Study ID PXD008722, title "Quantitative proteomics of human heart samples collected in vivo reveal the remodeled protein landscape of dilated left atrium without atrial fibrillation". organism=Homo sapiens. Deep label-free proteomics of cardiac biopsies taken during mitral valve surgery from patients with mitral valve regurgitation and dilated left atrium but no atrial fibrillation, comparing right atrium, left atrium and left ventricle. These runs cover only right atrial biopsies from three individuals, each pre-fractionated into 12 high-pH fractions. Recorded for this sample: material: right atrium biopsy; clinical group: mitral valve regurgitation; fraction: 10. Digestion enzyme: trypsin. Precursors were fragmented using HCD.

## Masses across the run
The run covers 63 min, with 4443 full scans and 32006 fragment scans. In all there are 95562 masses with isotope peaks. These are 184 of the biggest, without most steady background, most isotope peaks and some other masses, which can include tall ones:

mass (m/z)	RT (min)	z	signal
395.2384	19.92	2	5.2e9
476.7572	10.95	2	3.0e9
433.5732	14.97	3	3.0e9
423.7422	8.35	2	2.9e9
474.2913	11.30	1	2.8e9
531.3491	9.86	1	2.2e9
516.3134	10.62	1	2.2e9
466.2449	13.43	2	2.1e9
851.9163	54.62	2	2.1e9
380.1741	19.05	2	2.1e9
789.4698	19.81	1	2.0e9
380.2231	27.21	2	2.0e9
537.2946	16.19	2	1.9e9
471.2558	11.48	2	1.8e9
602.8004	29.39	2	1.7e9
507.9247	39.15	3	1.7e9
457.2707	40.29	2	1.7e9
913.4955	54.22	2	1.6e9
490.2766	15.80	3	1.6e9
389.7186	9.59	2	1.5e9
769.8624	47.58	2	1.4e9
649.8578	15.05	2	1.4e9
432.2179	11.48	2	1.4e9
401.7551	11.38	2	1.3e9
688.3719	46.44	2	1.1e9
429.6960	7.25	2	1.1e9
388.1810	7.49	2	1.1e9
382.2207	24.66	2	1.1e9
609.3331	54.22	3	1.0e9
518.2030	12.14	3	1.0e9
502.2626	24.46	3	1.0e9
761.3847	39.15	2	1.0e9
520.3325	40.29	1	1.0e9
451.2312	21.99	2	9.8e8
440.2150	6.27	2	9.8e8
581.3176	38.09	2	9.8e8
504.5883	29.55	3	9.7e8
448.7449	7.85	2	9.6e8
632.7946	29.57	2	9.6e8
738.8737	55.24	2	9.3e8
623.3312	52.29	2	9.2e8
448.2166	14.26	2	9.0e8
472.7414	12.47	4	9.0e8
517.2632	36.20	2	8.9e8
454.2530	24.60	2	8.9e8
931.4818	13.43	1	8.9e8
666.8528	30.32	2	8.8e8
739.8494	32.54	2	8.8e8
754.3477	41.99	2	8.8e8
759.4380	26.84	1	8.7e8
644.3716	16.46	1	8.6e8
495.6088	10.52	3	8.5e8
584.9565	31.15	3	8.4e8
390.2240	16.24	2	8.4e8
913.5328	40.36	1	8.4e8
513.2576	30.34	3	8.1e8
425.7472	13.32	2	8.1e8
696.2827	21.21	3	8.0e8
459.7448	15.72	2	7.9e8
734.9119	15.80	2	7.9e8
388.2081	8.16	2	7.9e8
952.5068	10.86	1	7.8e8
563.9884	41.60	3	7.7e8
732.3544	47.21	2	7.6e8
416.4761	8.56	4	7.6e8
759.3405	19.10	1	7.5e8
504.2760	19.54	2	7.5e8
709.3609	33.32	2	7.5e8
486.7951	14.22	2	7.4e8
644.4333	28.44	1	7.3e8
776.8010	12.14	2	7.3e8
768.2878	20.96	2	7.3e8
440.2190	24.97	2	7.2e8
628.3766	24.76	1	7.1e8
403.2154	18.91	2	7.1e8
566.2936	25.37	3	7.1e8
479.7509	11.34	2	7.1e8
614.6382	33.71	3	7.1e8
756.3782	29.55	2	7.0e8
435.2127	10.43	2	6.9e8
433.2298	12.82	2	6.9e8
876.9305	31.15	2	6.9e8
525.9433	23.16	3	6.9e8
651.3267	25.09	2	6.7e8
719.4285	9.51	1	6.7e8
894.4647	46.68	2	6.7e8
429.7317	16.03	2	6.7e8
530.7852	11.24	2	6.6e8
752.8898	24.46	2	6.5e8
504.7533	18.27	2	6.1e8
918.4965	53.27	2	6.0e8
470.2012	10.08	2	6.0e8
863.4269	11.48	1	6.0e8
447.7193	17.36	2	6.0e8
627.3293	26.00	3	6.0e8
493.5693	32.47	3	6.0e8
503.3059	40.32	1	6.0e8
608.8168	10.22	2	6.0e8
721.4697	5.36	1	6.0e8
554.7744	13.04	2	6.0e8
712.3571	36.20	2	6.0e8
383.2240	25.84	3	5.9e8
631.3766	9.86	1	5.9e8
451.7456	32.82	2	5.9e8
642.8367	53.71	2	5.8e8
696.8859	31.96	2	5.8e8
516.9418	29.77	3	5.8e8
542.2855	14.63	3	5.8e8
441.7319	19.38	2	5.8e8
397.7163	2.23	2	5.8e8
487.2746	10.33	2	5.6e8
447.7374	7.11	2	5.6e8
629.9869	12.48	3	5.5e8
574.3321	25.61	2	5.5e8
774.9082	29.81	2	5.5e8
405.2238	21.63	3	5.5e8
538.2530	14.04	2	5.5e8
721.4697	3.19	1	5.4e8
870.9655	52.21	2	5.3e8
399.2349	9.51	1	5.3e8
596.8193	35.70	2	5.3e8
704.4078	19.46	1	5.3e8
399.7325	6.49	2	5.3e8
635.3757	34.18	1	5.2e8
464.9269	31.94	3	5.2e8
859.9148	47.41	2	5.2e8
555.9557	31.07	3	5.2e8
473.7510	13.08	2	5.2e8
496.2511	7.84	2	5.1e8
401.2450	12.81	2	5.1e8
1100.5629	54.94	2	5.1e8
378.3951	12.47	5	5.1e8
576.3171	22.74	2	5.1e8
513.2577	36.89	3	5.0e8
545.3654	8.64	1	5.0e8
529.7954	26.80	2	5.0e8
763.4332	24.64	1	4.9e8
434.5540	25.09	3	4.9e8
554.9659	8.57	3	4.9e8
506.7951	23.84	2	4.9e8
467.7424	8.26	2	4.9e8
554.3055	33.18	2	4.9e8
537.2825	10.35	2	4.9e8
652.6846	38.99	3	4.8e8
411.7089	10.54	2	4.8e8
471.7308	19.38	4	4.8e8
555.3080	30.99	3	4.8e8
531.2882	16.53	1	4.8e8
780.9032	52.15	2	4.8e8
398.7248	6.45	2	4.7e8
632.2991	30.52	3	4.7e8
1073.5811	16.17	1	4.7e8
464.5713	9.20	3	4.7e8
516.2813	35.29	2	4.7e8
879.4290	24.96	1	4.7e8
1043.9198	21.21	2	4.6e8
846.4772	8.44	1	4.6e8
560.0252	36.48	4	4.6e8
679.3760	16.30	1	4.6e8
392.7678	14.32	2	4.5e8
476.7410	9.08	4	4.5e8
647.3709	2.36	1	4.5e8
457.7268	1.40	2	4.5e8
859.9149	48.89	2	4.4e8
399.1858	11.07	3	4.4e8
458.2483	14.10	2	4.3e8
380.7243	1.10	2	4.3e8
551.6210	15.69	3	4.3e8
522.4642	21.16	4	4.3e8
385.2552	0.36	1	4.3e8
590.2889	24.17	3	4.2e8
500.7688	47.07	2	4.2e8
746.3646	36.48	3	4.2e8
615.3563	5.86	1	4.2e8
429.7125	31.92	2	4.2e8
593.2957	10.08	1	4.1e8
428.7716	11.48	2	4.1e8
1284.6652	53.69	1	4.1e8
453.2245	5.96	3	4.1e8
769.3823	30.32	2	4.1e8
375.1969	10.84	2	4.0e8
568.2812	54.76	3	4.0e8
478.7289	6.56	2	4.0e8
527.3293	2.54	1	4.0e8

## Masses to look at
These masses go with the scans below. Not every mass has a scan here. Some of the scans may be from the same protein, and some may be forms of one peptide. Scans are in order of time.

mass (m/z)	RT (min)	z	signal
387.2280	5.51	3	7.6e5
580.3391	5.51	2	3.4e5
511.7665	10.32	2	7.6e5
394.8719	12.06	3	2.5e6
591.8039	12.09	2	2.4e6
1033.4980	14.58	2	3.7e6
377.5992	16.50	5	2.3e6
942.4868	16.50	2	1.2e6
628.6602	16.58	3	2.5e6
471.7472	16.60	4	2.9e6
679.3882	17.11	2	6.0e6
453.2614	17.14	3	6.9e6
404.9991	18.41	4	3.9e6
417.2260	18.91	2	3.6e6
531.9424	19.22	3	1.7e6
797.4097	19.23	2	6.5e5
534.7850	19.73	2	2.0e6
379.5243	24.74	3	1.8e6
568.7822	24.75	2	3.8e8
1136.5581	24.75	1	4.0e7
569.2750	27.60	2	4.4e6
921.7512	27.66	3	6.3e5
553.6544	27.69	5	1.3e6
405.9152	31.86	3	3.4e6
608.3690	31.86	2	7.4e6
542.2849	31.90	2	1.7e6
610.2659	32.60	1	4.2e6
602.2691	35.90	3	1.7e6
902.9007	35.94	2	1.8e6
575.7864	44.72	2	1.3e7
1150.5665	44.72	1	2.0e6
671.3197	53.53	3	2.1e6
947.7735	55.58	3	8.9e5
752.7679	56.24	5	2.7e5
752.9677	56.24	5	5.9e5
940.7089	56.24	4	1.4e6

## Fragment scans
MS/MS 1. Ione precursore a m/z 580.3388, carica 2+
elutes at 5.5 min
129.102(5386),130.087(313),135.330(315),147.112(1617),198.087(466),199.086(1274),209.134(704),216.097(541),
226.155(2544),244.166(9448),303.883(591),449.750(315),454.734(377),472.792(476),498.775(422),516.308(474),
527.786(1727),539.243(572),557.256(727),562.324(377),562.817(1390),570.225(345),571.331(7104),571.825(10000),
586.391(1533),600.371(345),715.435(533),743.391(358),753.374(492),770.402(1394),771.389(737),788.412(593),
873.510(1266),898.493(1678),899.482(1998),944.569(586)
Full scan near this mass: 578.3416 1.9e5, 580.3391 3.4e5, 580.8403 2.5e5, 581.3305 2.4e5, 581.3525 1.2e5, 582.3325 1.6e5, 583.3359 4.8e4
Fragment annotation:
* 571.825 = p-NH3++
* 244.166 = y(2)+
* 571.331 = p-H2O++
* 129.102 = y(1)-H2O+
* 226.155 = y(2)-H2O+
* 899.482 = b(8)-NH3+
* 898.493 = b(8)-H2O+
* 147.112 = y(1)+
* 586.391 = y(5)+
* 770.402 = b(7)-H2O+
* 771.389 = b(7)-NH3+
* 557.256 = b(5)-NH3+
* 788.412 = b(7)+
* 944.569 = y(8)+
* 216.097 = b(2)+
* 715.435 = y(6)+
* 472.792 = y(8)++
* 516.308 = y(9)++
* 198.087 = b(2)-H2O+
* 498.775 = b(9)-NH3++
* 449.750 = b(8)-H2O++
* 130.087 = y(1)-NH3+
Best hit: QSTKETLKPK (99%)

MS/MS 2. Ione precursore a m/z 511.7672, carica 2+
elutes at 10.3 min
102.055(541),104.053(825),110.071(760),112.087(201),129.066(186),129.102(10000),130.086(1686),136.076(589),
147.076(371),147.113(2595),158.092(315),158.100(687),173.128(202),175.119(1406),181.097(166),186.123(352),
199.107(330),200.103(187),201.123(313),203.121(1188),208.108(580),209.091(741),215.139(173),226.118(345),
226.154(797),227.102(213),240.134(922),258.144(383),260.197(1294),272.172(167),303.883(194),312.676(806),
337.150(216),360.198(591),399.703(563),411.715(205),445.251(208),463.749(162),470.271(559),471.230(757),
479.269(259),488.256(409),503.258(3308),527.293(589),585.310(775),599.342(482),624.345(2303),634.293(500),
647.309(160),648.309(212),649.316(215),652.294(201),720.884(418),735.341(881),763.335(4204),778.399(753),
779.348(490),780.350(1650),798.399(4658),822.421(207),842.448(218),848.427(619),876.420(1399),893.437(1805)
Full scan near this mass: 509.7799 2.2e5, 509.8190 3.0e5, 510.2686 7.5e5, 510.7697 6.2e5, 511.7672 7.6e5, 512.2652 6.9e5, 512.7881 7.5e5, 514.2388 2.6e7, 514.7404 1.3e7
Fragment annotation:
* 129.102 = y(1)-H2O+
* 763.335 = b(6)+
* 503.258 = p-NH3++
* 147.113 = y(1)+
* 130.086 = y(1)-NH3+
* 876.420 = b(7)+
* 260.197 = y(2)+
* 735.341 = a(6)+
* 471.230 = b(4)+
* 848.427 = a(7)+
* 136.076 = Imm-Y
* 102.055 = Imm-E
* 634.293 = b(5)+
* 649.316 = y(5)-H2O+
* 112.087 = Imm-R-NH3
* 200.103 = b(2)+
Best hit: AQRDYELK (95%)

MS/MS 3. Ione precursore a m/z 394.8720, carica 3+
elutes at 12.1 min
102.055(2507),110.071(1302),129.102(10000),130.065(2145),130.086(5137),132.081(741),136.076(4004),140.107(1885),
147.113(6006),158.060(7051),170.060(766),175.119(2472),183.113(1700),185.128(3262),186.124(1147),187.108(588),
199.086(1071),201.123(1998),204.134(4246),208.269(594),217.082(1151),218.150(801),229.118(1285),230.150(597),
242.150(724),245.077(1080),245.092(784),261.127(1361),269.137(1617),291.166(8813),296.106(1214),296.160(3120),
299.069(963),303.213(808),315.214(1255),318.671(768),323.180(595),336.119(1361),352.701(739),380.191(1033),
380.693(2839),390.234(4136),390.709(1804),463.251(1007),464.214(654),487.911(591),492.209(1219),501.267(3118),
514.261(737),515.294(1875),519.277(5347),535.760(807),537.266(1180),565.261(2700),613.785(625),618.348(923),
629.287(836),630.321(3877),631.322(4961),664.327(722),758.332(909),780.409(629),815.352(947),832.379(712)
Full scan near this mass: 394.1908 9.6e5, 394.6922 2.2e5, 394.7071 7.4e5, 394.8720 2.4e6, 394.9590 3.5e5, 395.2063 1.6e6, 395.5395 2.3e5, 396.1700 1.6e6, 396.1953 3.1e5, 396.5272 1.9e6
Fragment annotation:
* 129.102 = y(1)-H2O+
* 291.166 = y(3)+
* 147.113 = y(1)+
* 519.277 = y(5)+
* 130.086 = y(1)-NH3+
* 204.134 = y(2)+
* 390.234 = y(4)+
* 136.076 = Imm-Y
* 501.267 = y(5)-H2O+
* 565.261 = b(5)+
* 102.055 = Imm-E
* 336.119 = internal DGY
* 537.266 = a(5)+
* 186.124 = y(2)-H2O+
* 618.348 = y(6)+
* 664.327 = b(6)+
* 464.214 = internal KDGY
* 230.150 = b(2)+
* 187.108 = y(2)-NH3+
Best hit: TKDGYVEVSGK (99%)

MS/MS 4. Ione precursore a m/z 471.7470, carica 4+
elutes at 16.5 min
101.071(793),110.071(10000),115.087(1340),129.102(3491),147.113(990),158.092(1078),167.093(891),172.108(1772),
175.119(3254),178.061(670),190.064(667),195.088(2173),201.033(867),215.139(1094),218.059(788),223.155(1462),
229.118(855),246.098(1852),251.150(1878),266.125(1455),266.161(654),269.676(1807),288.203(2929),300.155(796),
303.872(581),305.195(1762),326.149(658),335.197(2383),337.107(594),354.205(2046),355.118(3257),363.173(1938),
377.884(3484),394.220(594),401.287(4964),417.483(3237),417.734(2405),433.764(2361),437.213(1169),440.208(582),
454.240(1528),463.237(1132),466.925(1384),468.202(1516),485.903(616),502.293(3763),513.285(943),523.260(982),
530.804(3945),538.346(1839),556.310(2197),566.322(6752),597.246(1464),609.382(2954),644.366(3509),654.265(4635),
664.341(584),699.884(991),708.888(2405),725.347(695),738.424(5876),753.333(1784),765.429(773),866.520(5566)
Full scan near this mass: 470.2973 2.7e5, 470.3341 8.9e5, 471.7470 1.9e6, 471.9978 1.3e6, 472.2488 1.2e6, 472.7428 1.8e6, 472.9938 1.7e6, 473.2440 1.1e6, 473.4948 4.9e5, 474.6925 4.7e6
Fragment annotation:
* 110.071 = Imm-H
* 566.322 = y(10)++
* 738.424 = y(6)+
* 866.520 = y(7)+
* 401.287 = y(3)+
* 654.265 = b(6)+
* 530.804 = y(9)++
* 502.293 = y(8)++
* 644.366 = y(12)++
* 377.884 = y(10)+++
* 355.118 = b(3)+
* 175.119 = y(1)+
* 417.483 = y(15)++++
* 609.382 = y(5)+
* 288.203 = y(2)+
* 417.734 = y(15)++++ isotope
* 708.888 = y(13)++
* 335.197 = y(8)+++
* 433.764 = y(7)++
* 556.310 = y(15)+++
* 195.088 = internal GH
* 354.205 = y(9)+++
* 251.150 = internal HL
* 538.346 = y(4)+
* 269.676 = y(4)++
* 753.333 = b(7)+
* 305.195 = y(5)++
* 468.202 = b(4)+
* 597.246 = b(5)+
* 223.155 = internal HL-CO
* 266.125 = internal AGH
* 437.213 = internal HLEG
* 158.092 = y(1)-NH3+
* 699.884 = y(13)-H2O++
* 167.093 = internal GH-CO
* 300.155 = internal LEG
* 218.059 = b(2)+
* 765.429 = y(14)++
* 178.061 = b(3)++
* 190.064 = a(2)+
* 266.161 = internal HK
* 337.107 = b(3)-H2O+
* 394.220 = internal AGHK
* 440.208 = a(4)+
Best hit: GC[+57.0215]HLEGVAGHKEAHILR (99%)

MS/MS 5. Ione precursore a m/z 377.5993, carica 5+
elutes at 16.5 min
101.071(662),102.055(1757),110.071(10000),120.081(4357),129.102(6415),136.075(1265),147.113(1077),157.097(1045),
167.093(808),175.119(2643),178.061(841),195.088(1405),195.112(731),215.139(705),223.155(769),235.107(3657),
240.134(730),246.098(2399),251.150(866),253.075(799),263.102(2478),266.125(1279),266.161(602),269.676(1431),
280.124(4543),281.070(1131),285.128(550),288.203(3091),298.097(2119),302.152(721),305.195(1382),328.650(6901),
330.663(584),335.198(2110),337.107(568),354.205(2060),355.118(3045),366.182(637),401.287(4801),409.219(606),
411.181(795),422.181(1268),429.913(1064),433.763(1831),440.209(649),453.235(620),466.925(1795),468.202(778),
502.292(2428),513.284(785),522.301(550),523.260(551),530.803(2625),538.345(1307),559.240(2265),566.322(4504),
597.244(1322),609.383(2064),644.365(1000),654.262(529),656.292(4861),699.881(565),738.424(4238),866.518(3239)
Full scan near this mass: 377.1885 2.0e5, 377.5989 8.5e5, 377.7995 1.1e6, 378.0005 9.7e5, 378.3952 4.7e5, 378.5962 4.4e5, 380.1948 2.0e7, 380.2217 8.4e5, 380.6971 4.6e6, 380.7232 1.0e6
Same neutral mass as scan 4, at another charge and at about the same time. Recurring here: that scan's y(7)+, y(7)++, y(8)++, y(8)+++, y(9)++, y(9)+++, y(10)++ and y(12)++.
Fragment annotation:
* 110.071 = Imm-H
* 129.102 = internal GV-CO
* 401.287 = y(3)+
* 566.322 = y(10)++
* 738.424 = y(6)+
* 866.518 = y(7)+
* 288.203 = y(2)+
* 355.118 = b(3)+
* 175.119 = y(1)+
* 530.803 = y(9)++
* 502.292 = y(8)++
* 298.097 = internal C[+57.0215]H
* 335.198 = y(8)+++
* 609.383 = y(5)+
* 354.205 = y(9)+++
* 433.763 = y(7)++
* 102.055 = Imm-E
* 269.676 = y(4)++
* 195.088 = internal GH
* 305.195 = y(5)++
* 597.244 = b(5)+
* 538.345 = y(4)+
* 266.125 = internal AGH
* 429.913 = y(12)+++
* 157.097 = internal GV
* 644.365 = y(12)++
* 251.150 = internal HL
* 178.061 = b(3)++
* 167.093 = internal GH-CO
* 411.181 = internal C[+57.0215]HL
* 468.202 = b(4)+
* 223.155 = internal HL-CO
* 440.209 = a(4)+
* 266.161 = internal HK
* 337.107 = b(3)-H2O+
* 699.881 = y(13)-H2O++
* 654.262 = b(6)+
Best hit: GC[+57.0215]HLEGVAGHKEAHILR (99%)

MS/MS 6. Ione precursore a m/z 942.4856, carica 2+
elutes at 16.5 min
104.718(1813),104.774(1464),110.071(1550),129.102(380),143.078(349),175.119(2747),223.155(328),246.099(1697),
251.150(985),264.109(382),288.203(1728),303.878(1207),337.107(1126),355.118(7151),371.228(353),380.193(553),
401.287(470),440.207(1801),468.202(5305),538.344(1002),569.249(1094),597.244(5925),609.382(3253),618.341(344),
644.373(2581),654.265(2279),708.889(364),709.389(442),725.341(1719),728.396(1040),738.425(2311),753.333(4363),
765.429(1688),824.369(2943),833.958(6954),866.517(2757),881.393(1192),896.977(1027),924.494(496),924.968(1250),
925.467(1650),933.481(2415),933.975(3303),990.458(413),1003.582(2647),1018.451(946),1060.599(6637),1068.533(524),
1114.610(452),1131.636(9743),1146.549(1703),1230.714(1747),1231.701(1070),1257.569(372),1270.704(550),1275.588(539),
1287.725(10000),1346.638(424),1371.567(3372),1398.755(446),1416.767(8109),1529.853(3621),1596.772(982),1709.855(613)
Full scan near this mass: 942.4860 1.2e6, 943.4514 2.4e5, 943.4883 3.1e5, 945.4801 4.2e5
The same neutral mass as scan 4, in a different charge state and at about the same time. Recurring here: that scan's y(3)+, y(4)+, y(5)+, y(6)+, y(7)+, y(12)++, y(13)++ and y(14)++.
Fragment annotation:
* 1287.725 = y(12)+
* 1131.636 = y(10)+
* 1416.767 = y(13)+
* 355.118 = b(3)+
* 833.958 = y(15)++
* 1060.599 = y(9)+
* 597.244 = b(5)+
* 468.202 = b(4)+
* 753.333 = b(7)+
* 1529.853 = y(14)+
* 933.975 = p-NH3++
* 609.382 = y(5)+
* 824.369 = b(8)+
* 866.517 = y(7)+
* 175.119 = y(1)+
* 1003.582 = y(8)+
* 644.373 = y(12)++
* 933.481 = p-H2O++
* 738.425 = y(6)+
* 654.265 = b(6)+
* 440.207 = a(4)+
* 1230.714 = y(11)+
* 288.203 = y(2)+
* 725.341 = a(7)+
* 1146.549 = b(11)+
* 765.429 = y(14)++
* 110.071 = Imm-H
* 881.393 = b(9)+
* 337.107 = b(3)-H2O+
* 569.249 = a(5)+
* 538.344 = y(4)+
* 251.150 = internal HL
* 1596.772 = b(15)+
* 1018.451 = b(10)+
* 1709.855 = b(16)+
* 380.193 = internal HLE
* 1270.704 = y(12)-NH3+
* 1275.588 = b(12)+
* 401.287 = y(3)+
* 1114.610 = y(10)-NH3+
* 1398.755 = y(13)-H2O+
* 709.389 = y(13)++ isotope
* 990.458 = a(10)+
* 1257.569 = b(12)-H2O+
* 708.889 = y(13)++
* 223.155 = internal HL-CO
Best hit: GC[+57.0215]HLEGVAGHKEAHILR (99%)

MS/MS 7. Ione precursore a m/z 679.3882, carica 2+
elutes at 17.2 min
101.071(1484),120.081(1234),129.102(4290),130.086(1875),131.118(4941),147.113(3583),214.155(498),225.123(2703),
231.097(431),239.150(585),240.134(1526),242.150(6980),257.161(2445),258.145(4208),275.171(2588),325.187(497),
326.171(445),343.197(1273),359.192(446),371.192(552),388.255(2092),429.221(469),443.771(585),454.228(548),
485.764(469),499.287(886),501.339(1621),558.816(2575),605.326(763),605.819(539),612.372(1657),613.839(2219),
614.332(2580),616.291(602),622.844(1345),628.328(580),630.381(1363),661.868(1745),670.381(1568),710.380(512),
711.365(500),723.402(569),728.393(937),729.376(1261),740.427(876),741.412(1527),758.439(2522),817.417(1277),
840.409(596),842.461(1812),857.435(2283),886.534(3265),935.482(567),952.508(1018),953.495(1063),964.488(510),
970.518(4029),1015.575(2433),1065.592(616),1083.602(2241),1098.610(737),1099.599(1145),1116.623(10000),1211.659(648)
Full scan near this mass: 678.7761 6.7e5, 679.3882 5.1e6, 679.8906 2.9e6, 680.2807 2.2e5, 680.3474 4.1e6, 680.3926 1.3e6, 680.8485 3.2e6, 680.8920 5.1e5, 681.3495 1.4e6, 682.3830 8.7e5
Fragment annotation:
* 1116.623 = y(9)+
* 242.150 = b(2)+
* 129.102 = y(1)-H2O+
* 258.145 = y(2)-NH3+
* 970.518 = b(8)+
* 147.113 = y(1)+
* 886.534 = y(7)+
* 225.123 = b(2)-NH3+
* 275.171 = y(2)+
* 614.332 = y(10)-NH3++
* 558.816 = y(9)++
* 758.439 = y(6)+
* 257.161 = y(2)-H2O+
* 1015.575 = y(8)+
* 857.435 = b(7)+
* 1083.602 = b(9)+
* 613.839 = y(10)-H2O++
* 388.255 = y(3)+
* 130.086 = y(1)-NH3+
* 612.372 = y(5)-H2O+
* 501.339 = y(4)+
* 670.381 = p-H2O++
* 741.412 = y(6)-NH3+
* 101.071 = Imm-Q
* 630.381 = y(5)+
* 622.844 = y(10)++
* 343.197 = b(3)+
* 1099.599 = y(9)-NH3+
* 953.495 = b(8)-NH3+
* 952.508 = b(8)-H2O+
* 728.393 = b(6)+
* 499.287 = y(8)-H2O++
* 740.427 = y(6)-H2O+
* 1098.610 = y(9)-H2O+
* 1211.659 = b(10)+
* 1065.592 = b(9)-H2O+
* 840.409 = b(7)-NH3+
* 443.771 = y(7)++
* 371.192 = internal QEL
* 454.228 = b(4)-H2O+
* 710.380 = b(6)-H2O+
* 711.365 = b(6)-NH3+
* 214.155 = a(2)+
* 325.187 = b(3)-H2O+
* 429.221 = b(7)++
* 485.764 = b(8)++
* 359.192 = internal TEK
* 326.171 = b(3)-NH3+
* 231.097 = internal TE
Best hit: LQTEKQELLQK (99%)

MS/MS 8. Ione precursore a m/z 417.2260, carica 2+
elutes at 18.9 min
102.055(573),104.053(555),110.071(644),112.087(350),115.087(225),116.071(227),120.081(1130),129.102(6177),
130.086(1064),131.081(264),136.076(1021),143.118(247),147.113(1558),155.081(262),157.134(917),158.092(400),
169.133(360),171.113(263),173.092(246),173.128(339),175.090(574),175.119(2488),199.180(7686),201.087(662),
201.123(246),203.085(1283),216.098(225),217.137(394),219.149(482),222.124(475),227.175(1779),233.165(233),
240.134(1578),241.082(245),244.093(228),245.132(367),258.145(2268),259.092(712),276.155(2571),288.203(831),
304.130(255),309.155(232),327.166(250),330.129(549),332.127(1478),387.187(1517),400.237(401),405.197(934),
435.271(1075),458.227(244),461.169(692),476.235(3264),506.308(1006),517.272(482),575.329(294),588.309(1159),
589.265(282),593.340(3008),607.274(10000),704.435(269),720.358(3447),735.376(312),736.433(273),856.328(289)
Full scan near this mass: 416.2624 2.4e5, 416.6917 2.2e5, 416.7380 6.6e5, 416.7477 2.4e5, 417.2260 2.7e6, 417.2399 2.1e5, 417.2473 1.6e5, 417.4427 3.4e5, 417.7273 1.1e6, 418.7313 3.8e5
Fragment annotation:
* 607.274 = y(5)+
* 199.180 = a(2)+
* 129.102 = y(1)-H2O+
* 720.358 = y(6)+
* 476.235 = y(4)+
* 276.155 = y(2)+
* 258.145 = y(2)-H2O+
* 227.175 = b(2)+
* 147.113 = y(1)+
* 387.187 = y(3)-H2O+
* 332.127 = internal MAE
* 203.085 = internal MA
* 130.086 = y(1)-NH3+
* 405.197 = y(3)+
* 259.092 = internal EE
* 461.169 = internal MAEE
* 201.087 = internal AE
* 175.090 = internal MA-CO
* 102.055 = Imm-E
* 104.053 = Imm-M
* 330.129 = internal AEE
* 217.137 = internal IM-CO
* 245.132 = internal IM
* 589.265 = y(5)-H2O+
* 173.092 = internal AE-CO
* 241.082 = internal EE-H2O
* 458.227 = y(4)-H2O+
Best hit: LIMAEEK (60%) / LLMAEEK (40%)
The I/L forms fit the peaks equally well.

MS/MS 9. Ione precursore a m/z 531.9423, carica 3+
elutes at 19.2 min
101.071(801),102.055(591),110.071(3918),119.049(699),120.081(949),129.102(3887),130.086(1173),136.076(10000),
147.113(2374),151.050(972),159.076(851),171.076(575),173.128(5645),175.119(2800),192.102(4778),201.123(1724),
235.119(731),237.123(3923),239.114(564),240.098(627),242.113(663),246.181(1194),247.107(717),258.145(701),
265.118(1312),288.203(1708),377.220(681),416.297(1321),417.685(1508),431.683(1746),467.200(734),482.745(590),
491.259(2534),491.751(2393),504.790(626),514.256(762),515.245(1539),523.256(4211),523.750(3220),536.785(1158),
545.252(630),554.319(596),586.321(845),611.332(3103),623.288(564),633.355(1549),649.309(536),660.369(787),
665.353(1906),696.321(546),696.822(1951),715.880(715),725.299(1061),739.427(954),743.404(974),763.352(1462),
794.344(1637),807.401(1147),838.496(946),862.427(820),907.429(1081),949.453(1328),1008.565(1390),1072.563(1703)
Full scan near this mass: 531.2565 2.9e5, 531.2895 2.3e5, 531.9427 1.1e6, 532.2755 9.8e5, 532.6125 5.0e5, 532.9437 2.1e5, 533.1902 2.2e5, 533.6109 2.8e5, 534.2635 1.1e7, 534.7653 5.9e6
Fragment annotation:
* 136.076 = Imm-Y
* 237.123 = a(2)+
* 110.071 = Imm-H
* 129.102 = y(1)-H2O+
* 611.332 = y(5)+
* 147.113 = y(1)+
* 665.353 = y(12)++
* 1072.563 = y(9)+
* 633.355 = y(12)-CH4SO++
* 1008.565 = y(9)-CH4SO+
* 265.118 = b(2)+
* 246.181 = y(2)+
* 130.086 = y(1)-NH3+
* 536.785 = y(9)++
* 739.427 = y(6)+
* 838.496 = y(7)+
* 586.321 = y(10)++
* 247.107 = b(2)-H2O+
* 715.880 = y(13)++
* 258.145 = internal SAV
* 377.220 = y(3)+
* 554.319 = y(10)-CH4SO++
Best hit: YTSAVSM[+15.9949]VKPHMVK (99%)

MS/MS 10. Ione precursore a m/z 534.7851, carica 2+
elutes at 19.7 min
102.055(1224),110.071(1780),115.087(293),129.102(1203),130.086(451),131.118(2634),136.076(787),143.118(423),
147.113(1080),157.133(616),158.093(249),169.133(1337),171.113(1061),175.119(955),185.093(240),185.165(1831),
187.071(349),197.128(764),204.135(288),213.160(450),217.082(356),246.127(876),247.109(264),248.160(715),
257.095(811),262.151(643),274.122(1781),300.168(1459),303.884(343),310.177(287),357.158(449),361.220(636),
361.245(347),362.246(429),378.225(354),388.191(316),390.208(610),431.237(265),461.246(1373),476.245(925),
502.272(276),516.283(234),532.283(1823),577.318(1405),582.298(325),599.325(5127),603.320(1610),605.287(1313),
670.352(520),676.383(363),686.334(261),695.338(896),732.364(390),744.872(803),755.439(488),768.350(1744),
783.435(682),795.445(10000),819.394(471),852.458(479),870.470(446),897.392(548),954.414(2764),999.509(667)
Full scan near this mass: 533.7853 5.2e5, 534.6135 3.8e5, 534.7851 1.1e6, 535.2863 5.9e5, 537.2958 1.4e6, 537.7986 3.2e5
Fragment annotation:
* 795.445 = y(9)+
* 599.325 = y(7)+
* 274.122 = b(2)+
* 300.168 = y(7)++
* 175.119 = y(1)+
* 246.127 = a(2)+
* 357.158 = internal C[+57.0215]PV
* 582.298 = y(7)-NH3+
* 502.272 = y(6)+
* 431.237 = y(5)+
* 158.093 = y(1)-NH3+
Best hit: LC[+57.0215]PVPAAGGAR (99%)

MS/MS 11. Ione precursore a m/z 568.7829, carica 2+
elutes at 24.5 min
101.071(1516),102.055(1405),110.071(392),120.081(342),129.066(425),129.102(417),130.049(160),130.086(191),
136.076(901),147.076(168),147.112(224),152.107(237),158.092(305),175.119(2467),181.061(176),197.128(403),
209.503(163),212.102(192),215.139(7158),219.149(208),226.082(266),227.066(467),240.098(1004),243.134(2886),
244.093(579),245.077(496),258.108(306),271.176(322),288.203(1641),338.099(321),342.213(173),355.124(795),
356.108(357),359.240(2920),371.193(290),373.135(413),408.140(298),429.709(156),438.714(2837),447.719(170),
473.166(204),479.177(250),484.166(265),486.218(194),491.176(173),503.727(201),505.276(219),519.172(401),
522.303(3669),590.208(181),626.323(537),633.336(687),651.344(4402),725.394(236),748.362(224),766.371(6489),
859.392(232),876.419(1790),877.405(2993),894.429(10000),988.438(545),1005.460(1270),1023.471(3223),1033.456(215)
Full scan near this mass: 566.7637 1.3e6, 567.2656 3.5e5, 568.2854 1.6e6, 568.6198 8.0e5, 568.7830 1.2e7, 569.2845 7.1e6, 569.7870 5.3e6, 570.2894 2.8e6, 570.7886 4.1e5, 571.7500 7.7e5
Fragment annotation:
* 894.429 = y(7)+
* 215.139 = a(2)+
* 766.371 = y(6)+
* 651.344 = y(5)+
* 522.303 = y(4)+
* 1023.471 = y(8)+
* 877.405 = y(7)-NH3+
* 359.240 = y(3)+
* 243.134 = b(2)+
* 438.714 = y(7)-H2O++
* 175.119 = y(1)+
* 876.419 = y(7)-H2O+
* 288.203 = y(2)+
* 101.071 = Imm-Q
* 102.055 = Imm-E
* 1005.460 = y(8)-H2O+
* 240.098 = internal EQ-H2O
* 136.076 = Imm-Y
* 355.124 = internal EQD-H2O
* 633.336 = y(5)-H2O+
* 244.093 = internal QD
* 245.077 = internal DE
* 227.066 = internal DE-H2O
* 373.135 = internal EQD
* 271.176 = y(2)-NH3+
* 258.108 = internal EQ
* 158.092 = y(1)-NH3+
* 408.140 = internal DEY
* 371.193 = b(3)+
* 479.177 = internal DEYA
* 748.362 = y(6)-H2O+
* 505.276 = y(4)-NH3+
* 503.727 = y(8)-NH3++
* 486.218 = b(4)+
* 342.213 = y(3)-NH3+
* 447.719 = y(7)++
Best hit: LEQDEYALR (99%)

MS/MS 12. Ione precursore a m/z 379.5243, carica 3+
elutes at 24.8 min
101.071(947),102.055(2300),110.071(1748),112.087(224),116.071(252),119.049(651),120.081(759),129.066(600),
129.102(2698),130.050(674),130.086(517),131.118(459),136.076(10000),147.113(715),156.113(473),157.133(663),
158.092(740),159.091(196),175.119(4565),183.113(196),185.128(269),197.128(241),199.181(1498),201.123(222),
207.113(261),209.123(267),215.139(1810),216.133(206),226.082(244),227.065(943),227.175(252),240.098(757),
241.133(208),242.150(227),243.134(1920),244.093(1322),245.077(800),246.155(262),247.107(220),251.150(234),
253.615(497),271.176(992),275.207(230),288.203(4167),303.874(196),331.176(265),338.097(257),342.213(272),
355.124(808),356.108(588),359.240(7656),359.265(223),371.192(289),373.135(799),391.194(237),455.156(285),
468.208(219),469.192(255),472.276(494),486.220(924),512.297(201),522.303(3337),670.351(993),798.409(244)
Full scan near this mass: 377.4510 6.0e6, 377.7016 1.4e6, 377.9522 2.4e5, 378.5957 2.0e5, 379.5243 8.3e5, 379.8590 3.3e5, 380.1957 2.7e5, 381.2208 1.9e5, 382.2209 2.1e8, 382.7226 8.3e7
Same neutral mass as scan 11, at another charge and at about the same time. The peaks in common include scan 11's b(2)+, b(3)+, b(4)+, y(1)+, y(2)+, y(3)+ and y(4)+.
Fragment annotation:
* 136.076 = Imm-Y
* 359.240 = y(3)+
* 175.119 = y(1)+
* 288.203 = y(2)+
* 522.303 = y(4)+
* 102.055 = Imm-E
* 243.134 = b(2)+
* 215.139 = a(2)+
* 244.093 = internal QD
* 271.176 = y(2)-NH3+
* 101.071 = Imm-Q
* 227.065 = internal DE-H2O
* 486.220 = b(4)+
* 355.124 = internal EQD-H2O
* 245.077 = internal DE
* 373.135 = internal EQD
* 158.092 = y(1)-NH3+
* 157.133 = internal AL-CO
* 371.192 = b(3)+
* 342.213 = y(3)-NH3+
* 185.128 = internal AL
* 469.192 = b(4)-NH3+
* 112.087 = Imm-R-NH3
* 468.208 = b(4)-H2O+
Best hit: LEQDEYALR (99%)

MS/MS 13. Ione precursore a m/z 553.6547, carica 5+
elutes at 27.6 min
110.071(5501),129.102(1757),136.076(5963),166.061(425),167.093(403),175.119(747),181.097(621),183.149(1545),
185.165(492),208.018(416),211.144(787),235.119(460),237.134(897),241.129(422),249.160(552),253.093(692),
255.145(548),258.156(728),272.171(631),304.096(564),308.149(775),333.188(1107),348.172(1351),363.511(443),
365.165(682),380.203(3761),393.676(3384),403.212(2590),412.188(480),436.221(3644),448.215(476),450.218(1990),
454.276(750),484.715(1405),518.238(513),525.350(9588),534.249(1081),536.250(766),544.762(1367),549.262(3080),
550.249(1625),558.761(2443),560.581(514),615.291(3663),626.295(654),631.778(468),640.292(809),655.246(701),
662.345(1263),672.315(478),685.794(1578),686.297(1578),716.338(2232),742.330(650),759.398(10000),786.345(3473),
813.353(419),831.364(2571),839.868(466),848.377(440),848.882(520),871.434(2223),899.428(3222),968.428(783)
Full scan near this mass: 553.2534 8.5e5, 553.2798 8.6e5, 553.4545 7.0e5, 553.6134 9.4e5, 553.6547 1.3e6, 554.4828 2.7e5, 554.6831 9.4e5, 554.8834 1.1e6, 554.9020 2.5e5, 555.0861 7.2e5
Fragment annotation:
* 136.076 = Imm-Y
* 110.071 = Imm-H
* 615.291 = y(5)+
* 403.212 = y(3)+
* 831.364 = y(7)+
* 558.761 = b(9)++
* 716.338 = y(6)+
* 550.249 = b(9)-NH3++
* 685.794 = y(12)++
* 686.297 = y(12)++ isotope
* 484.715 = y(8)++
* 534.249 = y(9)++
* 640.292 = b(10)++
* 968.428 = y(8)+
* 308.149 = y(5)++
* 175.119 = y(1)+
* 742.330 = y(13)++
* 272.171 = y(2)+
* 304.096 = internal GMD
* 255.145 = y(2)-NH3+
* 848.882 = b(14)++ isotope
* 518.238 = y(4)+
* 412.188 = b(6)++
* 631.778 = b(10)-NH3++
* 839.868 = b(14)-NH3++
* 848.377 = b(14)++
* 813.353 = y(7)-H2O+
Best hit: KYC[+57.0215]PHHVGHYLGMDVHDTPDMPR picked at isotope +2 (99%)

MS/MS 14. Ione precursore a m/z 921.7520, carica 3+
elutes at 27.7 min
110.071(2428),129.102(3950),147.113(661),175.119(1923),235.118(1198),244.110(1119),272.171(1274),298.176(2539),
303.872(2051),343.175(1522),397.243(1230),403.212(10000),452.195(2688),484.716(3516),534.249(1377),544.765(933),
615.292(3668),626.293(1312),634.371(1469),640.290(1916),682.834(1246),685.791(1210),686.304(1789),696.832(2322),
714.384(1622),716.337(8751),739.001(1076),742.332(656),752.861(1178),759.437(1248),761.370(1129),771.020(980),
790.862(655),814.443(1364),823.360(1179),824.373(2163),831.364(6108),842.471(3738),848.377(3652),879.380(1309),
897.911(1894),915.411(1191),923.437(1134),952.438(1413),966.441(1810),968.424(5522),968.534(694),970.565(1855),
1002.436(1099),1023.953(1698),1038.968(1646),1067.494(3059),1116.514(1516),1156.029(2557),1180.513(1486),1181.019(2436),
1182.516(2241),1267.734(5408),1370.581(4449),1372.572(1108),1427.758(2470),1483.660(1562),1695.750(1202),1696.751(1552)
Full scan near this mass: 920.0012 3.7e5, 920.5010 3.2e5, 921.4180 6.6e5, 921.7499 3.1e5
Fragment annotation:
* 403.212 = y(3)+
* 716.337 = y(6)+
* 831.364 = y(7)+
* 968.424 = y(8)+
* 1370.581 = y(12)+
* 615.292 = y(5)+
* 848.377 = b(14)++
* 484.716 = y(8)++
* 1067.494 = y(9)+
* 452.195 = b(3)+
* 1156.029 = y(20)++
* 1181.019 = b(20)++ isotope
* 110.071 = Imm-H
* 696.832 = b(11)++
* 1182.516 = y(10)+
* 175.119 = y(1)+
* 640.290 = b(10)++
* 897.911 = b(15)++
* 966.441 = b(16)++
* 686.304 = b(5)+
* 1023.953 = b(17)++
* 1038.968 = y(18)++
* 1483.660 = y(13)+
* 1696.751 = b(14)+ isotope
* 1116.514 = b(9)+
* 1180.513 = b(20)++
* 534.249 = y(9)++
* 272.171 = y(2)+
* 685.791 = y(12)++
* 1695.750 = b(14)+
* 235.118 = internal PH
* 915.411 = p-H2O+++
* 823.360 = b(6)+
* 771.020 = y(20)+++
* 742.332 = y(13)++
* 790.862 = b(13)++
Best hit: KYC[+57.0215]PHHVGHYLGMDVHDTPDMPR picked at isotope +1 (99%)

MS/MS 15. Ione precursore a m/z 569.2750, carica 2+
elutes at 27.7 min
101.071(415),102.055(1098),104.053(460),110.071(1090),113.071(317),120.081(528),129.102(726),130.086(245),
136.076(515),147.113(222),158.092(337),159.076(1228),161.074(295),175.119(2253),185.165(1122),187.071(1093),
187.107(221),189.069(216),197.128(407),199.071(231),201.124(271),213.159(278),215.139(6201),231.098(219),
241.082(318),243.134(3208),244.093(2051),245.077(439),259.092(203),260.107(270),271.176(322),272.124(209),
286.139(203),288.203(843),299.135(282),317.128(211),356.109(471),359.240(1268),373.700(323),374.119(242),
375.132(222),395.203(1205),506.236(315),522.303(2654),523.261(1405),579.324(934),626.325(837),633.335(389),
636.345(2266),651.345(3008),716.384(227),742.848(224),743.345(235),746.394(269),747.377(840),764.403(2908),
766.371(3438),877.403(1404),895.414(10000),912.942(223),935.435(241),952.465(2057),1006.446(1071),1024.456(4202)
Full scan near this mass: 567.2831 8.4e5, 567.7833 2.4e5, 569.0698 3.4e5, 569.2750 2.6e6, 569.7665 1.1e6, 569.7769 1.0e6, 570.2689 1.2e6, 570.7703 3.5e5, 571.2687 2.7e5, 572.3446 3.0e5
Against scan 11, the neutral mass is about 0.98 Da heavier. Shared peaks include that scan's b(2)+, y(1)+, y(2)+, y(3)+, y(4)+, y(5)+ and y(6)+. Shifted by that mass: that scan's y(7)+ to 895.414, y(8)+ to 1024.456.
Fragment annotation:
* 895.414 = y(7)+
* 215.139 = a(2)+
* 1024.456 = y(8)+
* 766.371 = y(6)+
* 243.134 = b(2)+
* 651.345 = y(5)+
* 522.303 = y(4)+
* 175.119 = y(1)+
* 877.403 = y(7)-H2O+
* 359.240 = y(3)+
* 102.055 = Imm-E
* 1006.446 = y(8)-H2O+
* 288.203 = y(2)+
* 136.076 = Imm-Y
* 356.109 = internal EQ[+0.9840]D-H2O
* 245.077 = internal Q[+0.9840]D
* 633.335 = y(5)-H2O+
* 158.092 = y(1)-NH3+
* 271.176 = y(2)-NH3+
* 241.082 = internal EQ[+0.9840]-H2O
* 374.119 = internal EQ[+0.9840]D
* 231.098 = internal EQ[+0.9840]-CO
* 259.092 = internal EQ[+0.9840]
Best hit: LEQ[+0.9840]DEYALR (99%)

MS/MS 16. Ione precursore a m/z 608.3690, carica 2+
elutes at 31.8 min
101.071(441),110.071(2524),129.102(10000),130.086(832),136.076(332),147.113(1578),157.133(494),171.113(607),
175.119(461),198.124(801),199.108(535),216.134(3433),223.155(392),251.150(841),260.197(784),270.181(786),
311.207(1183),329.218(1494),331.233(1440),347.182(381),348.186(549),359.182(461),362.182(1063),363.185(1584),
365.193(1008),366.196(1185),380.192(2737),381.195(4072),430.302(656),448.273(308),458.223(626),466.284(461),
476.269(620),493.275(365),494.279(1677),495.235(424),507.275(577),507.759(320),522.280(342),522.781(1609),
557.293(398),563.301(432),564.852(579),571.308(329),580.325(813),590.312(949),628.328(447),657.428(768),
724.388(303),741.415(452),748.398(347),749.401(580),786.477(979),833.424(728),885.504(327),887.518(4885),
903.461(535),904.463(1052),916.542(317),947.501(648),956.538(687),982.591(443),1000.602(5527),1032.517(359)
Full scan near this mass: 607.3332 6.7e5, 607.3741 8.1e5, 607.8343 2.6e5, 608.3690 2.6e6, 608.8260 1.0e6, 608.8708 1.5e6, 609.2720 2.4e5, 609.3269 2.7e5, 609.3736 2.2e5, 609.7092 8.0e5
Fragment annotation:
* 129.102 = y(1)-H2O+
* 1000.602 = y(9)+
* 887.518 = y(8)+
* 216.134 = b(2)+
* 147.113 = y(1)+
* 329.218 = b(3)+
* 331.233 = y(3)+
* 311.207 = b(3)-H2O+
* 786.477 = y(7)+
* 130.086 = y(1)-NH3+
* 198.124 = b(2)-H2O+
* 260.197 = y(2)+
* 657.428 = y(6)+
* 956.538 = b(9)+
* 430.302 = y(4)+
* 458.223 = internal LTEN
* 564.852 = y(10)++
* 199.108 = b(2)-NH3+
* 982.591 = y(9)-H2O+
* 885.504 = b(8)+
Best hit: SKLTENLVALK (99%)

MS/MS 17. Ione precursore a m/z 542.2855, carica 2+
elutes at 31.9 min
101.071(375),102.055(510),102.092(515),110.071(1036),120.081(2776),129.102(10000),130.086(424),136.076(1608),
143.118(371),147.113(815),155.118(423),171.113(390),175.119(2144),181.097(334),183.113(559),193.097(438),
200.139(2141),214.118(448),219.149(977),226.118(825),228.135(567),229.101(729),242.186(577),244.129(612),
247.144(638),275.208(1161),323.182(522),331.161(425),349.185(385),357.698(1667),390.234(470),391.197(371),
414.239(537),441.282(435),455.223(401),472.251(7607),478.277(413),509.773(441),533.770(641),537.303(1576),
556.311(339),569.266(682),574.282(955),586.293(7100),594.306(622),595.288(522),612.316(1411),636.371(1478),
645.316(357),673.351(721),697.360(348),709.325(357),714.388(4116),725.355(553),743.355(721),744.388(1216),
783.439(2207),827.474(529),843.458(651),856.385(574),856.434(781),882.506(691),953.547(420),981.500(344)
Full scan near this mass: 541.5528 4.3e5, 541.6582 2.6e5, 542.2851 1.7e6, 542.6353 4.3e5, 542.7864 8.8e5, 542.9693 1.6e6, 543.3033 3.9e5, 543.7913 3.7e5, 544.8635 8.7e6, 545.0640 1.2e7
Fragment annotation:
* 472.251 = y(4)+
* 586.293 = y(5)+
* 714.388 = y(6)+
* 175.119 = y(1)+
* 357.698 = y(6)++
* 612.316 = b(5)+
* 229.101 = a(2)+
* 569.266 = y(5)-NH3+
* 533.770 = p-NH3++
* 594.306 = b(5)-H2O+
* 414.239 = y(7)++
* 827.474 = y(7)+
* 595.288 = b(5)-NH3+
* 102.055 = Imm-E
* 455.223 = b(8)++
* 349.185 = y(6)-NH3++
* 697.360 = y(6)-NH3+
Best hit: C[+39.9949]LIKNPAER (75%)

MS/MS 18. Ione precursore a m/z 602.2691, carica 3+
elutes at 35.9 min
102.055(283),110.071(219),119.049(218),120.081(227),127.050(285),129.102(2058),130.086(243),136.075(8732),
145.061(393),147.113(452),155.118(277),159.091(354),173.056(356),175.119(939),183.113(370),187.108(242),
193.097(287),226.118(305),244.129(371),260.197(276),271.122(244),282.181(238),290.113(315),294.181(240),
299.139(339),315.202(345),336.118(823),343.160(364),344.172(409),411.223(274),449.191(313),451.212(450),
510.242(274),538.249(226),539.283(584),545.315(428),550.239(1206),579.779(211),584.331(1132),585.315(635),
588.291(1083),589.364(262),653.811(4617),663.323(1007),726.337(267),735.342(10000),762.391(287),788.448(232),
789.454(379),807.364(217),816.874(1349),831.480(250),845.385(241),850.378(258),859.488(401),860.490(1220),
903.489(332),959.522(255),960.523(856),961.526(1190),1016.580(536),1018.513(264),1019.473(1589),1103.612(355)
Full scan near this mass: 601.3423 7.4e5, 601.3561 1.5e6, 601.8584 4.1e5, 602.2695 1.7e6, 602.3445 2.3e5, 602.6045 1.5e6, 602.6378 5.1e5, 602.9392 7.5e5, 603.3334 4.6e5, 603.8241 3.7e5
Fragment annotation:
* 735.342 = y(11)++
* 136.075 = Imm-Y
* 653.811 = y(10)++
* 1019.473 = y(8)+
* 816.874 = y(12)++
* 550.239 = y(4)+
* 588.291 = y(9)++
* 663.323 = y(5)+
* 175.119 = y(1)+
* 336.118 = b(3)+
* 451.212 = internal YMR
* 145.061 = a(2)+
* 173.056 = b(2)+
* 449.191 = y(3)+
* 762.391 = y(6)+
* 510.242 = y(8)++
* 726.337 = y(11)-H2O++
* 845.385 = y(13)++
* 579.779 = y(9)-NH3++
Best hit: DGYYMRPC[+57.0215]VLTNC[+57.0215]R (99%)

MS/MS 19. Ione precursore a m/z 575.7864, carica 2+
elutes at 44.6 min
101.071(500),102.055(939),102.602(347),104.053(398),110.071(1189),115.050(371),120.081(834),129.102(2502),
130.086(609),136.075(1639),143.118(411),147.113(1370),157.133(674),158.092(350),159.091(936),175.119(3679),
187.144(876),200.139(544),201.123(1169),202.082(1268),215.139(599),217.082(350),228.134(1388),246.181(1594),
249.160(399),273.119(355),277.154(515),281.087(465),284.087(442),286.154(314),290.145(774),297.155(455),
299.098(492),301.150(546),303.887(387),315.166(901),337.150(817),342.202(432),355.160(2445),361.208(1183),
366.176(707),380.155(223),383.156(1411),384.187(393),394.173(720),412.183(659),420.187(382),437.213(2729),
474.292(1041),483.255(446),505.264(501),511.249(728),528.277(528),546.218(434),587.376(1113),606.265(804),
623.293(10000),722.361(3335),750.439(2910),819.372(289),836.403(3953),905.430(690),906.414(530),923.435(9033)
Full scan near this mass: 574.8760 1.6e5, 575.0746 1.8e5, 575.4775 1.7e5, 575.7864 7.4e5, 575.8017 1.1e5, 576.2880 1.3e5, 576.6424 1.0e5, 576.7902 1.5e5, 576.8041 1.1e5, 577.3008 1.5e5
Fragment annotation:
* 623.293 = y(4)+
* 923.435 = y(7)+
* 836.403 = y(6)+
* 175.119 = y(1)+
* 722.361 = y(5)+
* 437.213 = y(3)+
* 228.134 = b(3)+
* 202.082 = internal SN
* 201.123 = internal IS
* 159.091 = Imm-W
* 315.166 = b(4)+
* 120.081 = Imm-F
* 606.265 = y(4)-NH3+
* 290.145 = y(2)+
* 511.249 = b(6)-NH3+
* 905.430 = y(7)-H2O+
* 412.183 = b(5)-NH3+
* 301.150 = internal SNV
* 200.139 = a(3)+
* 906.414 = y(7)-NH3+
* 528.277 = b(6)+
* 297.155 = b(4)-H2O+
* 420.187 = y(3)-NH3+
* 115.050 = b(2)+
* 273.119 = y(2)-NH3+
* 158.092 = y(1)-NH3+
* 286.154 = internal VW
* 819.372 = y(6)-NH3+
Best hit: GGISNVWFDR (99%)

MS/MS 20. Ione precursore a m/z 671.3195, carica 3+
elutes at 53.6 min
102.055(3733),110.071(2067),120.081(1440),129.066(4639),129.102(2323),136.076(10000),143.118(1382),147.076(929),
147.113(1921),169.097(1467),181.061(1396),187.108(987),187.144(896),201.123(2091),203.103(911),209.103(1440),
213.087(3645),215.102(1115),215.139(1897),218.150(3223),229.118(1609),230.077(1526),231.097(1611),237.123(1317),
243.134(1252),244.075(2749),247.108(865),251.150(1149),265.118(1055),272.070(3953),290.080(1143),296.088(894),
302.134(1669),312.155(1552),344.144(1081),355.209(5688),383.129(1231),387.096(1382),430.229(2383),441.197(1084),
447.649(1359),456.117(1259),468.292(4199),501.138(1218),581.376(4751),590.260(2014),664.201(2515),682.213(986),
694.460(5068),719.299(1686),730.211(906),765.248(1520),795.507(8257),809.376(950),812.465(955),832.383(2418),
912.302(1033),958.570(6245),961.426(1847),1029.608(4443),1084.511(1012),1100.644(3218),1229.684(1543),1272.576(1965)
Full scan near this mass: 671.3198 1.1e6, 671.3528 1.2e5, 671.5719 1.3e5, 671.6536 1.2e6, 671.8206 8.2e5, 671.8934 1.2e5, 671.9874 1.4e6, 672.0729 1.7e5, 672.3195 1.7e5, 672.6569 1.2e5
Fragment annotation:
* 136.076 = Imm-Y
* 795.507 = y(7)+
* 958.570 = y(8)+
* 355.209 = y(3)+
* 694.460 = y(6)+
* 581.376 = y(5)+
* 1029.608 = y(9)+
* 468.292 = y(4)+
* 272.070 = b(2)-H2O+
* 102.055 = a(1)+
* 213.087 = internal TE-H2O
* 218.150 = y(2)+
* 1100.644 = y(10)+
* 664.201 = b(5)-H2O+
* 129.102 = y(1)-H2O+
* 201.123 = y(2)-NH3+
* 110.071 = Imm-H
* 147.113 = y(1)+
* 215.139 = internal TL
* 302.134 = internal TEA
* 231.097 = internal TE
* 1229.684 = y(11)+
* 230.077 = internal DN
* 765.248 = b(6)-H2O+
* 209.103 = internal HA
* 387.096 = b(3)-H2O+
* 237.123 = internal YT-CO
* 501.138 = b(4)-H2O+
* 251.150 = internal LH
* 290.080 = b(2)+
* 265.118 = internal YT
* 912.302 = b(7)+
* 682.213 = b(5)+
* 203.103 = internal TE-CO
* 187.144 = internal TL-CO
* 247.108 = internal YT-H2O
Best hit: EC[+57.0215]DNYTEAAYTLLLHAK (99%)

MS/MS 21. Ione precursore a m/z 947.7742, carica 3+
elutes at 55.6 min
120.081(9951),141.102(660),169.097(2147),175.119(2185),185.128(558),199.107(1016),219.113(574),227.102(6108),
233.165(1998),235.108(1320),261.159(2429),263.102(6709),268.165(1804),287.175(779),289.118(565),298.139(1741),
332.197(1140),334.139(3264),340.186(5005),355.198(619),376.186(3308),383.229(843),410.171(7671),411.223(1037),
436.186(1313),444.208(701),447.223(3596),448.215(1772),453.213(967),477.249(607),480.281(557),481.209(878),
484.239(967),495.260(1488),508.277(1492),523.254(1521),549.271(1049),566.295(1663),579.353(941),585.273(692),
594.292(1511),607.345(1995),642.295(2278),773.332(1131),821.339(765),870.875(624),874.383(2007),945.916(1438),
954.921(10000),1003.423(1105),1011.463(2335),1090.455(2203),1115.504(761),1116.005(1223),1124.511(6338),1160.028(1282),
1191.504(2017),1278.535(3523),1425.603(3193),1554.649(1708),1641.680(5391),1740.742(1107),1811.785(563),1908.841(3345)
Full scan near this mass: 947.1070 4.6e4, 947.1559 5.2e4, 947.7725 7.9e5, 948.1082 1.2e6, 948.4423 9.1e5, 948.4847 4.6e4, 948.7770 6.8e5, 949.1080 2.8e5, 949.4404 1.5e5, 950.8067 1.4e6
Fragment annotation:
* 954.921 = y(18)++
* 120.081 = Imm-F
* 410.171 = b(3)+
* 263.102 = b(2)+
* 1124.511 = y(21)++
* 227.102 = internal PE
* 1641.680 = y(15)+
* 340.186 = internal PEL
* 447.223 = internal N[+0.9840]FLA
* 1278.535 = y(12)+
* 1908.841 = y(18)+
* 376.186 = internal N[+0.9840]FL
* 1425.603 = y(13)+
* 261.159 = internal FL
* 1011.463 = y(19)++
* 642.295 = y(6)+
* 1090.455 = y(10)+
* 175.119 = y(1)+
* 169.097 = internal AP
* 1191.504 = y(11)+
* 874.383 = y(8)+
* 233.165 = internal FL-CO
* 607.345 = internal PELPAV
* 268.165 = internal PAV
* 448.215 = y(4)+
* 298.139 = internal APE
* 1554.649 = y(14)+
* 566.295 = a(5)+
* 523.254 = b(4)+
* 594.292 = b(5)+
* 508.277 = internal PELPA
* 495.260 = a(4)+
* 945.916 = y(18)-H2O++
* 235.108 = a(2)+
* 1160.028 = y(22)++
* 1116.005 = y(21)-NH3++
* 332.197 = internal FLA
* 773.332 = y(7)+
* 1740.742 = y(16)+
* 1003.423 = y(9)+
* 411.223 = internal LAPE
* 199.107 = internal PE-CO
* 484.239 = internal PAVSE
* 821.339 = y(15)++
* 1115.504 = y(21)-H2O++
* 585.273 = y(5)+
* 141.102 = internal AP-CO
* 870.875 = y(16)++
* 355.198 = internal PAVS
* 1811.785 = y(17)+
* 185.128 = internal LA
Best hit: FN[+0.9840]FLAPELPAVSEFSTSETMGHSADR (98%)

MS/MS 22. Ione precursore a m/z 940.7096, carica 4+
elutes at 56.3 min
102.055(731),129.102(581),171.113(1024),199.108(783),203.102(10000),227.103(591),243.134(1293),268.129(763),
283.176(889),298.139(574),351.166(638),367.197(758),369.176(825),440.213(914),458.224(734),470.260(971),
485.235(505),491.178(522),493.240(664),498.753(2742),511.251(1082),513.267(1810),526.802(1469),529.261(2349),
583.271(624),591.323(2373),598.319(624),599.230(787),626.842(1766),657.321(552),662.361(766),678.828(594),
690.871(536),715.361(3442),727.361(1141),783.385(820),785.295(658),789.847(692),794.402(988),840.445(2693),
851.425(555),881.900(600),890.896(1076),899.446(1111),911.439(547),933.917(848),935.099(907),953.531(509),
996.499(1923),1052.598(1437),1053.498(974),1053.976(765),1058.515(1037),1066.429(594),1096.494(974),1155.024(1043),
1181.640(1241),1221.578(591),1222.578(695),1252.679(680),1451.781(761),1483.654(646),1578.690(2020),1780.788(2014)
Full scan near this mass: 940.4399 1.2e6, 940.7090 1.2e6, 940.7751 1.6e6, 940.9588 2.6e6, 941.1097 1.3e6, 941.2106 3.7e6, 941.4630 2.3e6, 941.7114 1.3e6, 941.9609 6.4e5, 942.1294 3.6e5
Fragment annotation:
* 203.102 = y(2)+
* 715.361 = y(7)+
* 498.753 = y(10)++
* 840.445 = b(9)+
* 529.261 = internal PTSTAA
* 1780.788 = y(18)+
* 996.499 = y(10)+
* 513.267 = internal PGKTE
* 1052.598 = b(11)+
* 243.134 = internal LE
* 1181.640 = b(12)+
* 727.361 = b(8)+
* 899.446 = y(9)+
* 890.896 = y(18)++
* 1155.024 = y(24)++
* 171.113 = b(2)+
* 283.176 = internal PGK
* 369.176 = internal AAPE
* 599.230 = internal PEAGED
* 199.108 = internal PT
* 1451.781 = b(16)+
* 458.224 = internal PTSTA
* 102.055 = Imm-E
* 1252.679 = b(13)+
* 1483.654 = y(15)+
* 598.319 = b(7)+
* 583.271 = y(12)-NH3++
* 881.900 = y(18)-H2O++
* 227.103 = internal PE
* 298.139 = internal APE
* 485.235 = b(6)+
Best hit: VAGEGALELVLEAAGAPTSTAAPEAGEDEGPPSPGKTEPS (90%)

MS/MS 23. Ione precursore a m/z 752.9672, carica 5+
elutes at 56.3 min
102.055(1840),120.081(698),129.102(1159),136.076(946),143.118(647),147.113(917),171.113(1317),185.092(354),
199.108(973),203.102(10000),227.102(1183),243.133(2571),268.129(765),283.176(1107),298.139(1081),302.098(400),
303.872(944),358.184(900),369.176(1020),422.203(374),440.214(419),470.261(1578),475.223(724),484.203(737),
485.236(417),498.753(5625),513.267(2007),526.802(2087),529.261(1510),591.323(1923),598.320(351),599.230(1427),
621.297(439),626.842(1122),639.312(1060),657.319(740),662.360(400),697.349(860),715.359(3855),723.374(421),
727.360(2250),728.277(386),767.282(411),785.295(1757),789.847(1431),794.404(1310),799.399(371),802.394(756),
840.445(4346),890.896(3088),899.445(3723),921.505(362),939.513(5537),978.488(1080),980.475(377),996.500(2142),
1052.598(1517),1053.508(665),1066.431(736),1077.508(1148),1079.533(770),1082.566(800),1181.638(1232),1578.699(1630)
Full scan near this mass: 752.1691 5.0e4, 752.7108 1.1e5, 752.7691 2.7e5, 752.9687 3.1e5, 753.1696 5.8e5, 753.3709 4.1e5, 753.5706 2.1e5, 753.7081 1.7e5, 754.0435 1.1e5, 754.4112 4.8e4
Fragment annotation:
* 203.102 = y(2)+
* 498.753 = y(10)++
* 939.513 = b(10)+
* 840.445 = b(9)+
* 715.359 = y(7)+
* 899.445 = y(9)+
* 890.896 = y(18)++
* 243.133 = internal LE
* 727.360 = b(8)+
* 996.500 = y(10)+
* 513.267 = internal PGKTE
* 102.055 = Imm-E
* 1052.598 = b(11)+
* 529.261 = internal PTSTAA
* 599.230 = internal PEAGED
* 171.113 = b(2)+
* 1181.638 = b(12)+
* 227.102 = internal PE
* 283.176 = internal PGK
* 298.139 = internal APE
* 978.488 = y(10)-H2O+
* 369.176 = internal AAPE
* 199.108 = internal PT
* 358.184 = y(7)++
* 697.349 = y(7)-H2O+
* 802.394 = y(8)+
* 484.203 = internal PEAGE
* 143.118 = a(2)+
* 485.236 = b(6)+
* 302.098 = internal GED
* 921.505 = b(10)-H2O+
* 185.092 = y(2)-H2O+
* 598.320 = b(7)+
Best hit: VAGEGALELVLEAAGAPTSTAAPEAGEDEGPPSPGKTEPS picked at isotope +1 (90%)

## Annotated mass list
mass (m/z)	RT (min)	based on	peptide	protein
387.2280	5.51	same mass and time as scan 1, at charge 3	QSTKETLKPK	ANK3
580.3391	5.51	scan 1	QSTKETLKPK	ANK3
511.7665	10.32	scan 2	AQRDYELK	FLOT1
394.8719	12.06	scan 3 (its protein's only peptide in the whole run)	TKDGYVEVSGK	HSPB8 (rests on one peptide)
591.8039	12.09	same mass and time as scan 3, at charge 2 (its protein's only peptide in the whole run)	TKDGYVEVSGK	HSPB8 (rests on one peptide)
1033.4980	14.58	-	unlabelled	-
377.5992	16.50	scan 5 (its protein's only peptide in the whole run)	GC[+57.0215]HLEGVAGHKEAHILR	ENG (rests on one peptide)
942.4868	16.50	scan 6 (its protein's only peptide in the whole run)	GC[+57.0215]HLEGVAGHKEAHILR	ENG (rests on one peptide)
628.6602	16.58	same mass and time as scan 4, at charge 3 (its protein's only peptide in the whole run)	GC[+57.0215]HLEGVAGHKEAHILR	ENG (rests on one peptide)
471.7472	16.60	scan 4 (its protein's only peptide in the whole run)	GC[+57.0215]HLEGVAGHKEAHILR	ENG (rests on one peptide)
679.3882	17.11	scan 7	LQTEKQELLQK	USO1
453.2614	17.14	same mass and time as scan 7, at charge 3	LQTEKQELLQK	USO1
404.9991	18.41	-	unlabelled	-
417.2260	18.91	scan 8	LIMAEEK (I or L uncertain)	HADHB (or a close relative)
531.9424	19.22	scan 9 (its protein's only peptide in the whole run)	YTSAVSM[+15.9949]VKPHMVK	COQ10A (rests on one peptide)
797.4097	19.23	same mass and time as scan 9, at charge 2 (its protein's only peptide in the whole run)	YTSAVSM[+15.9949]VKPHMVK	COQ10A (rests on one peptide)
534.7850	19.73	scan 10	LC[+57.0215]PVPAAGGAR	KANK3
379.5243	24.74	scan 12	LEQDEYALR	HADHB
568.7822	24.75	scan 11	LEQDEYALR	HADHB
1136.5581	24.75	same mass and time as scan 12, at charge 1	LEQDEYALR	HADHB
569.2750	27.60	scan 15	LEQ[+0.9840]DEYALR	HADHB
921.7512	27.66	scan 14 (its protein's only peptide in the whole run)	KYC[+57.0215]PHHVGHYLGMDVHDTPDMPR picked at isotope +1	XPNPEP3 (rests on one peptide)
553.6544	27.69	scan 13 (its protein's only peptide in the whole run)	KYC[+57.0215]PHHVGHYLGMDVHDTPDMPR picked at isotope +2	XPNPEP3 (rests on one peptide)
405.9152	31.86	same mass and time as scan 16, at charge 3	SKLTENLVALK	CDK18 (or a close relative)
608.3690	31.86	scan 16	SKLTENLVALK	CDK18 (or a close relative)
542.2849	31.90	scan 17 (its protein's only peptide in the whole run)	C[+39.9949]LIKNPAER (uncertain)	MAP2K1 (or a close relative), if the peptide is right (rests on one peptide)
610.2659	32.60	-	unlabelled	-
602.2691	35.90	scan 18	DGYYMRPC[+57.0215]VLTNC[+57.0215]R	ALDH9A1
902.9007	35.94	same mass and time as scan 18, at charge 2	DGYYMRPC[+57.0215]VLTNC[+57.0215]R	ALDH9A1
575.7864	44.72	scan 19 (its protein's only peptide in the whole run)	GGISNVWFDR	LYPLAL1 (rests on one peptide)
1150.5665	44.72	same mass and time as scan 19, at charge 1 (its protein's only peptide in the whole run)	GGISNVWFDR	LYPLAL1 (rests on one peptide)
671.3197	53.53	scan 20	EC[+57.0215]DNYTEAAYTLLLHAK	DOCK1
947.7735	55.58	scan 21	FN[+0.9840]FLAPELPAVSEFSTSETMGHSADR	HADHB
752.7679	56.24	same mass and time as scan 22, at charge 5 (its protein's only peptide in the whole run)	VAGEGALELVLEAAGAPTSTAAPEAGEDEGPPSPGKTEPS	DNLZ (rests on one peptide)
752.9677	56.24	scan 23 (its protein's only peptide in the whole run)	VAGEGALELVLEAAGAPTSTAAPEAGEDEGPPSPGKTEPS picked at isotope +1	DNLZ (rests on one peptide)
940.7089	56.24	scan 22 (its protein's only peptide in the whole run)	VAGEGALELVLEAAGAPTSTAAPEAGEDEGPPSPGKTEPS	DNLZ (rests on one peptide)

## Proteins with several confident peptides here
- Scans 8, 11, 12, 15 and 21: 3 peptides of Trifunctional enzyme subunit beta, mitochondrial (HADHB, P55084). These scans cover residues 204-229, 239-247 and 319-325 of its 474 residues. 1 of the peptides could also come from a close relative.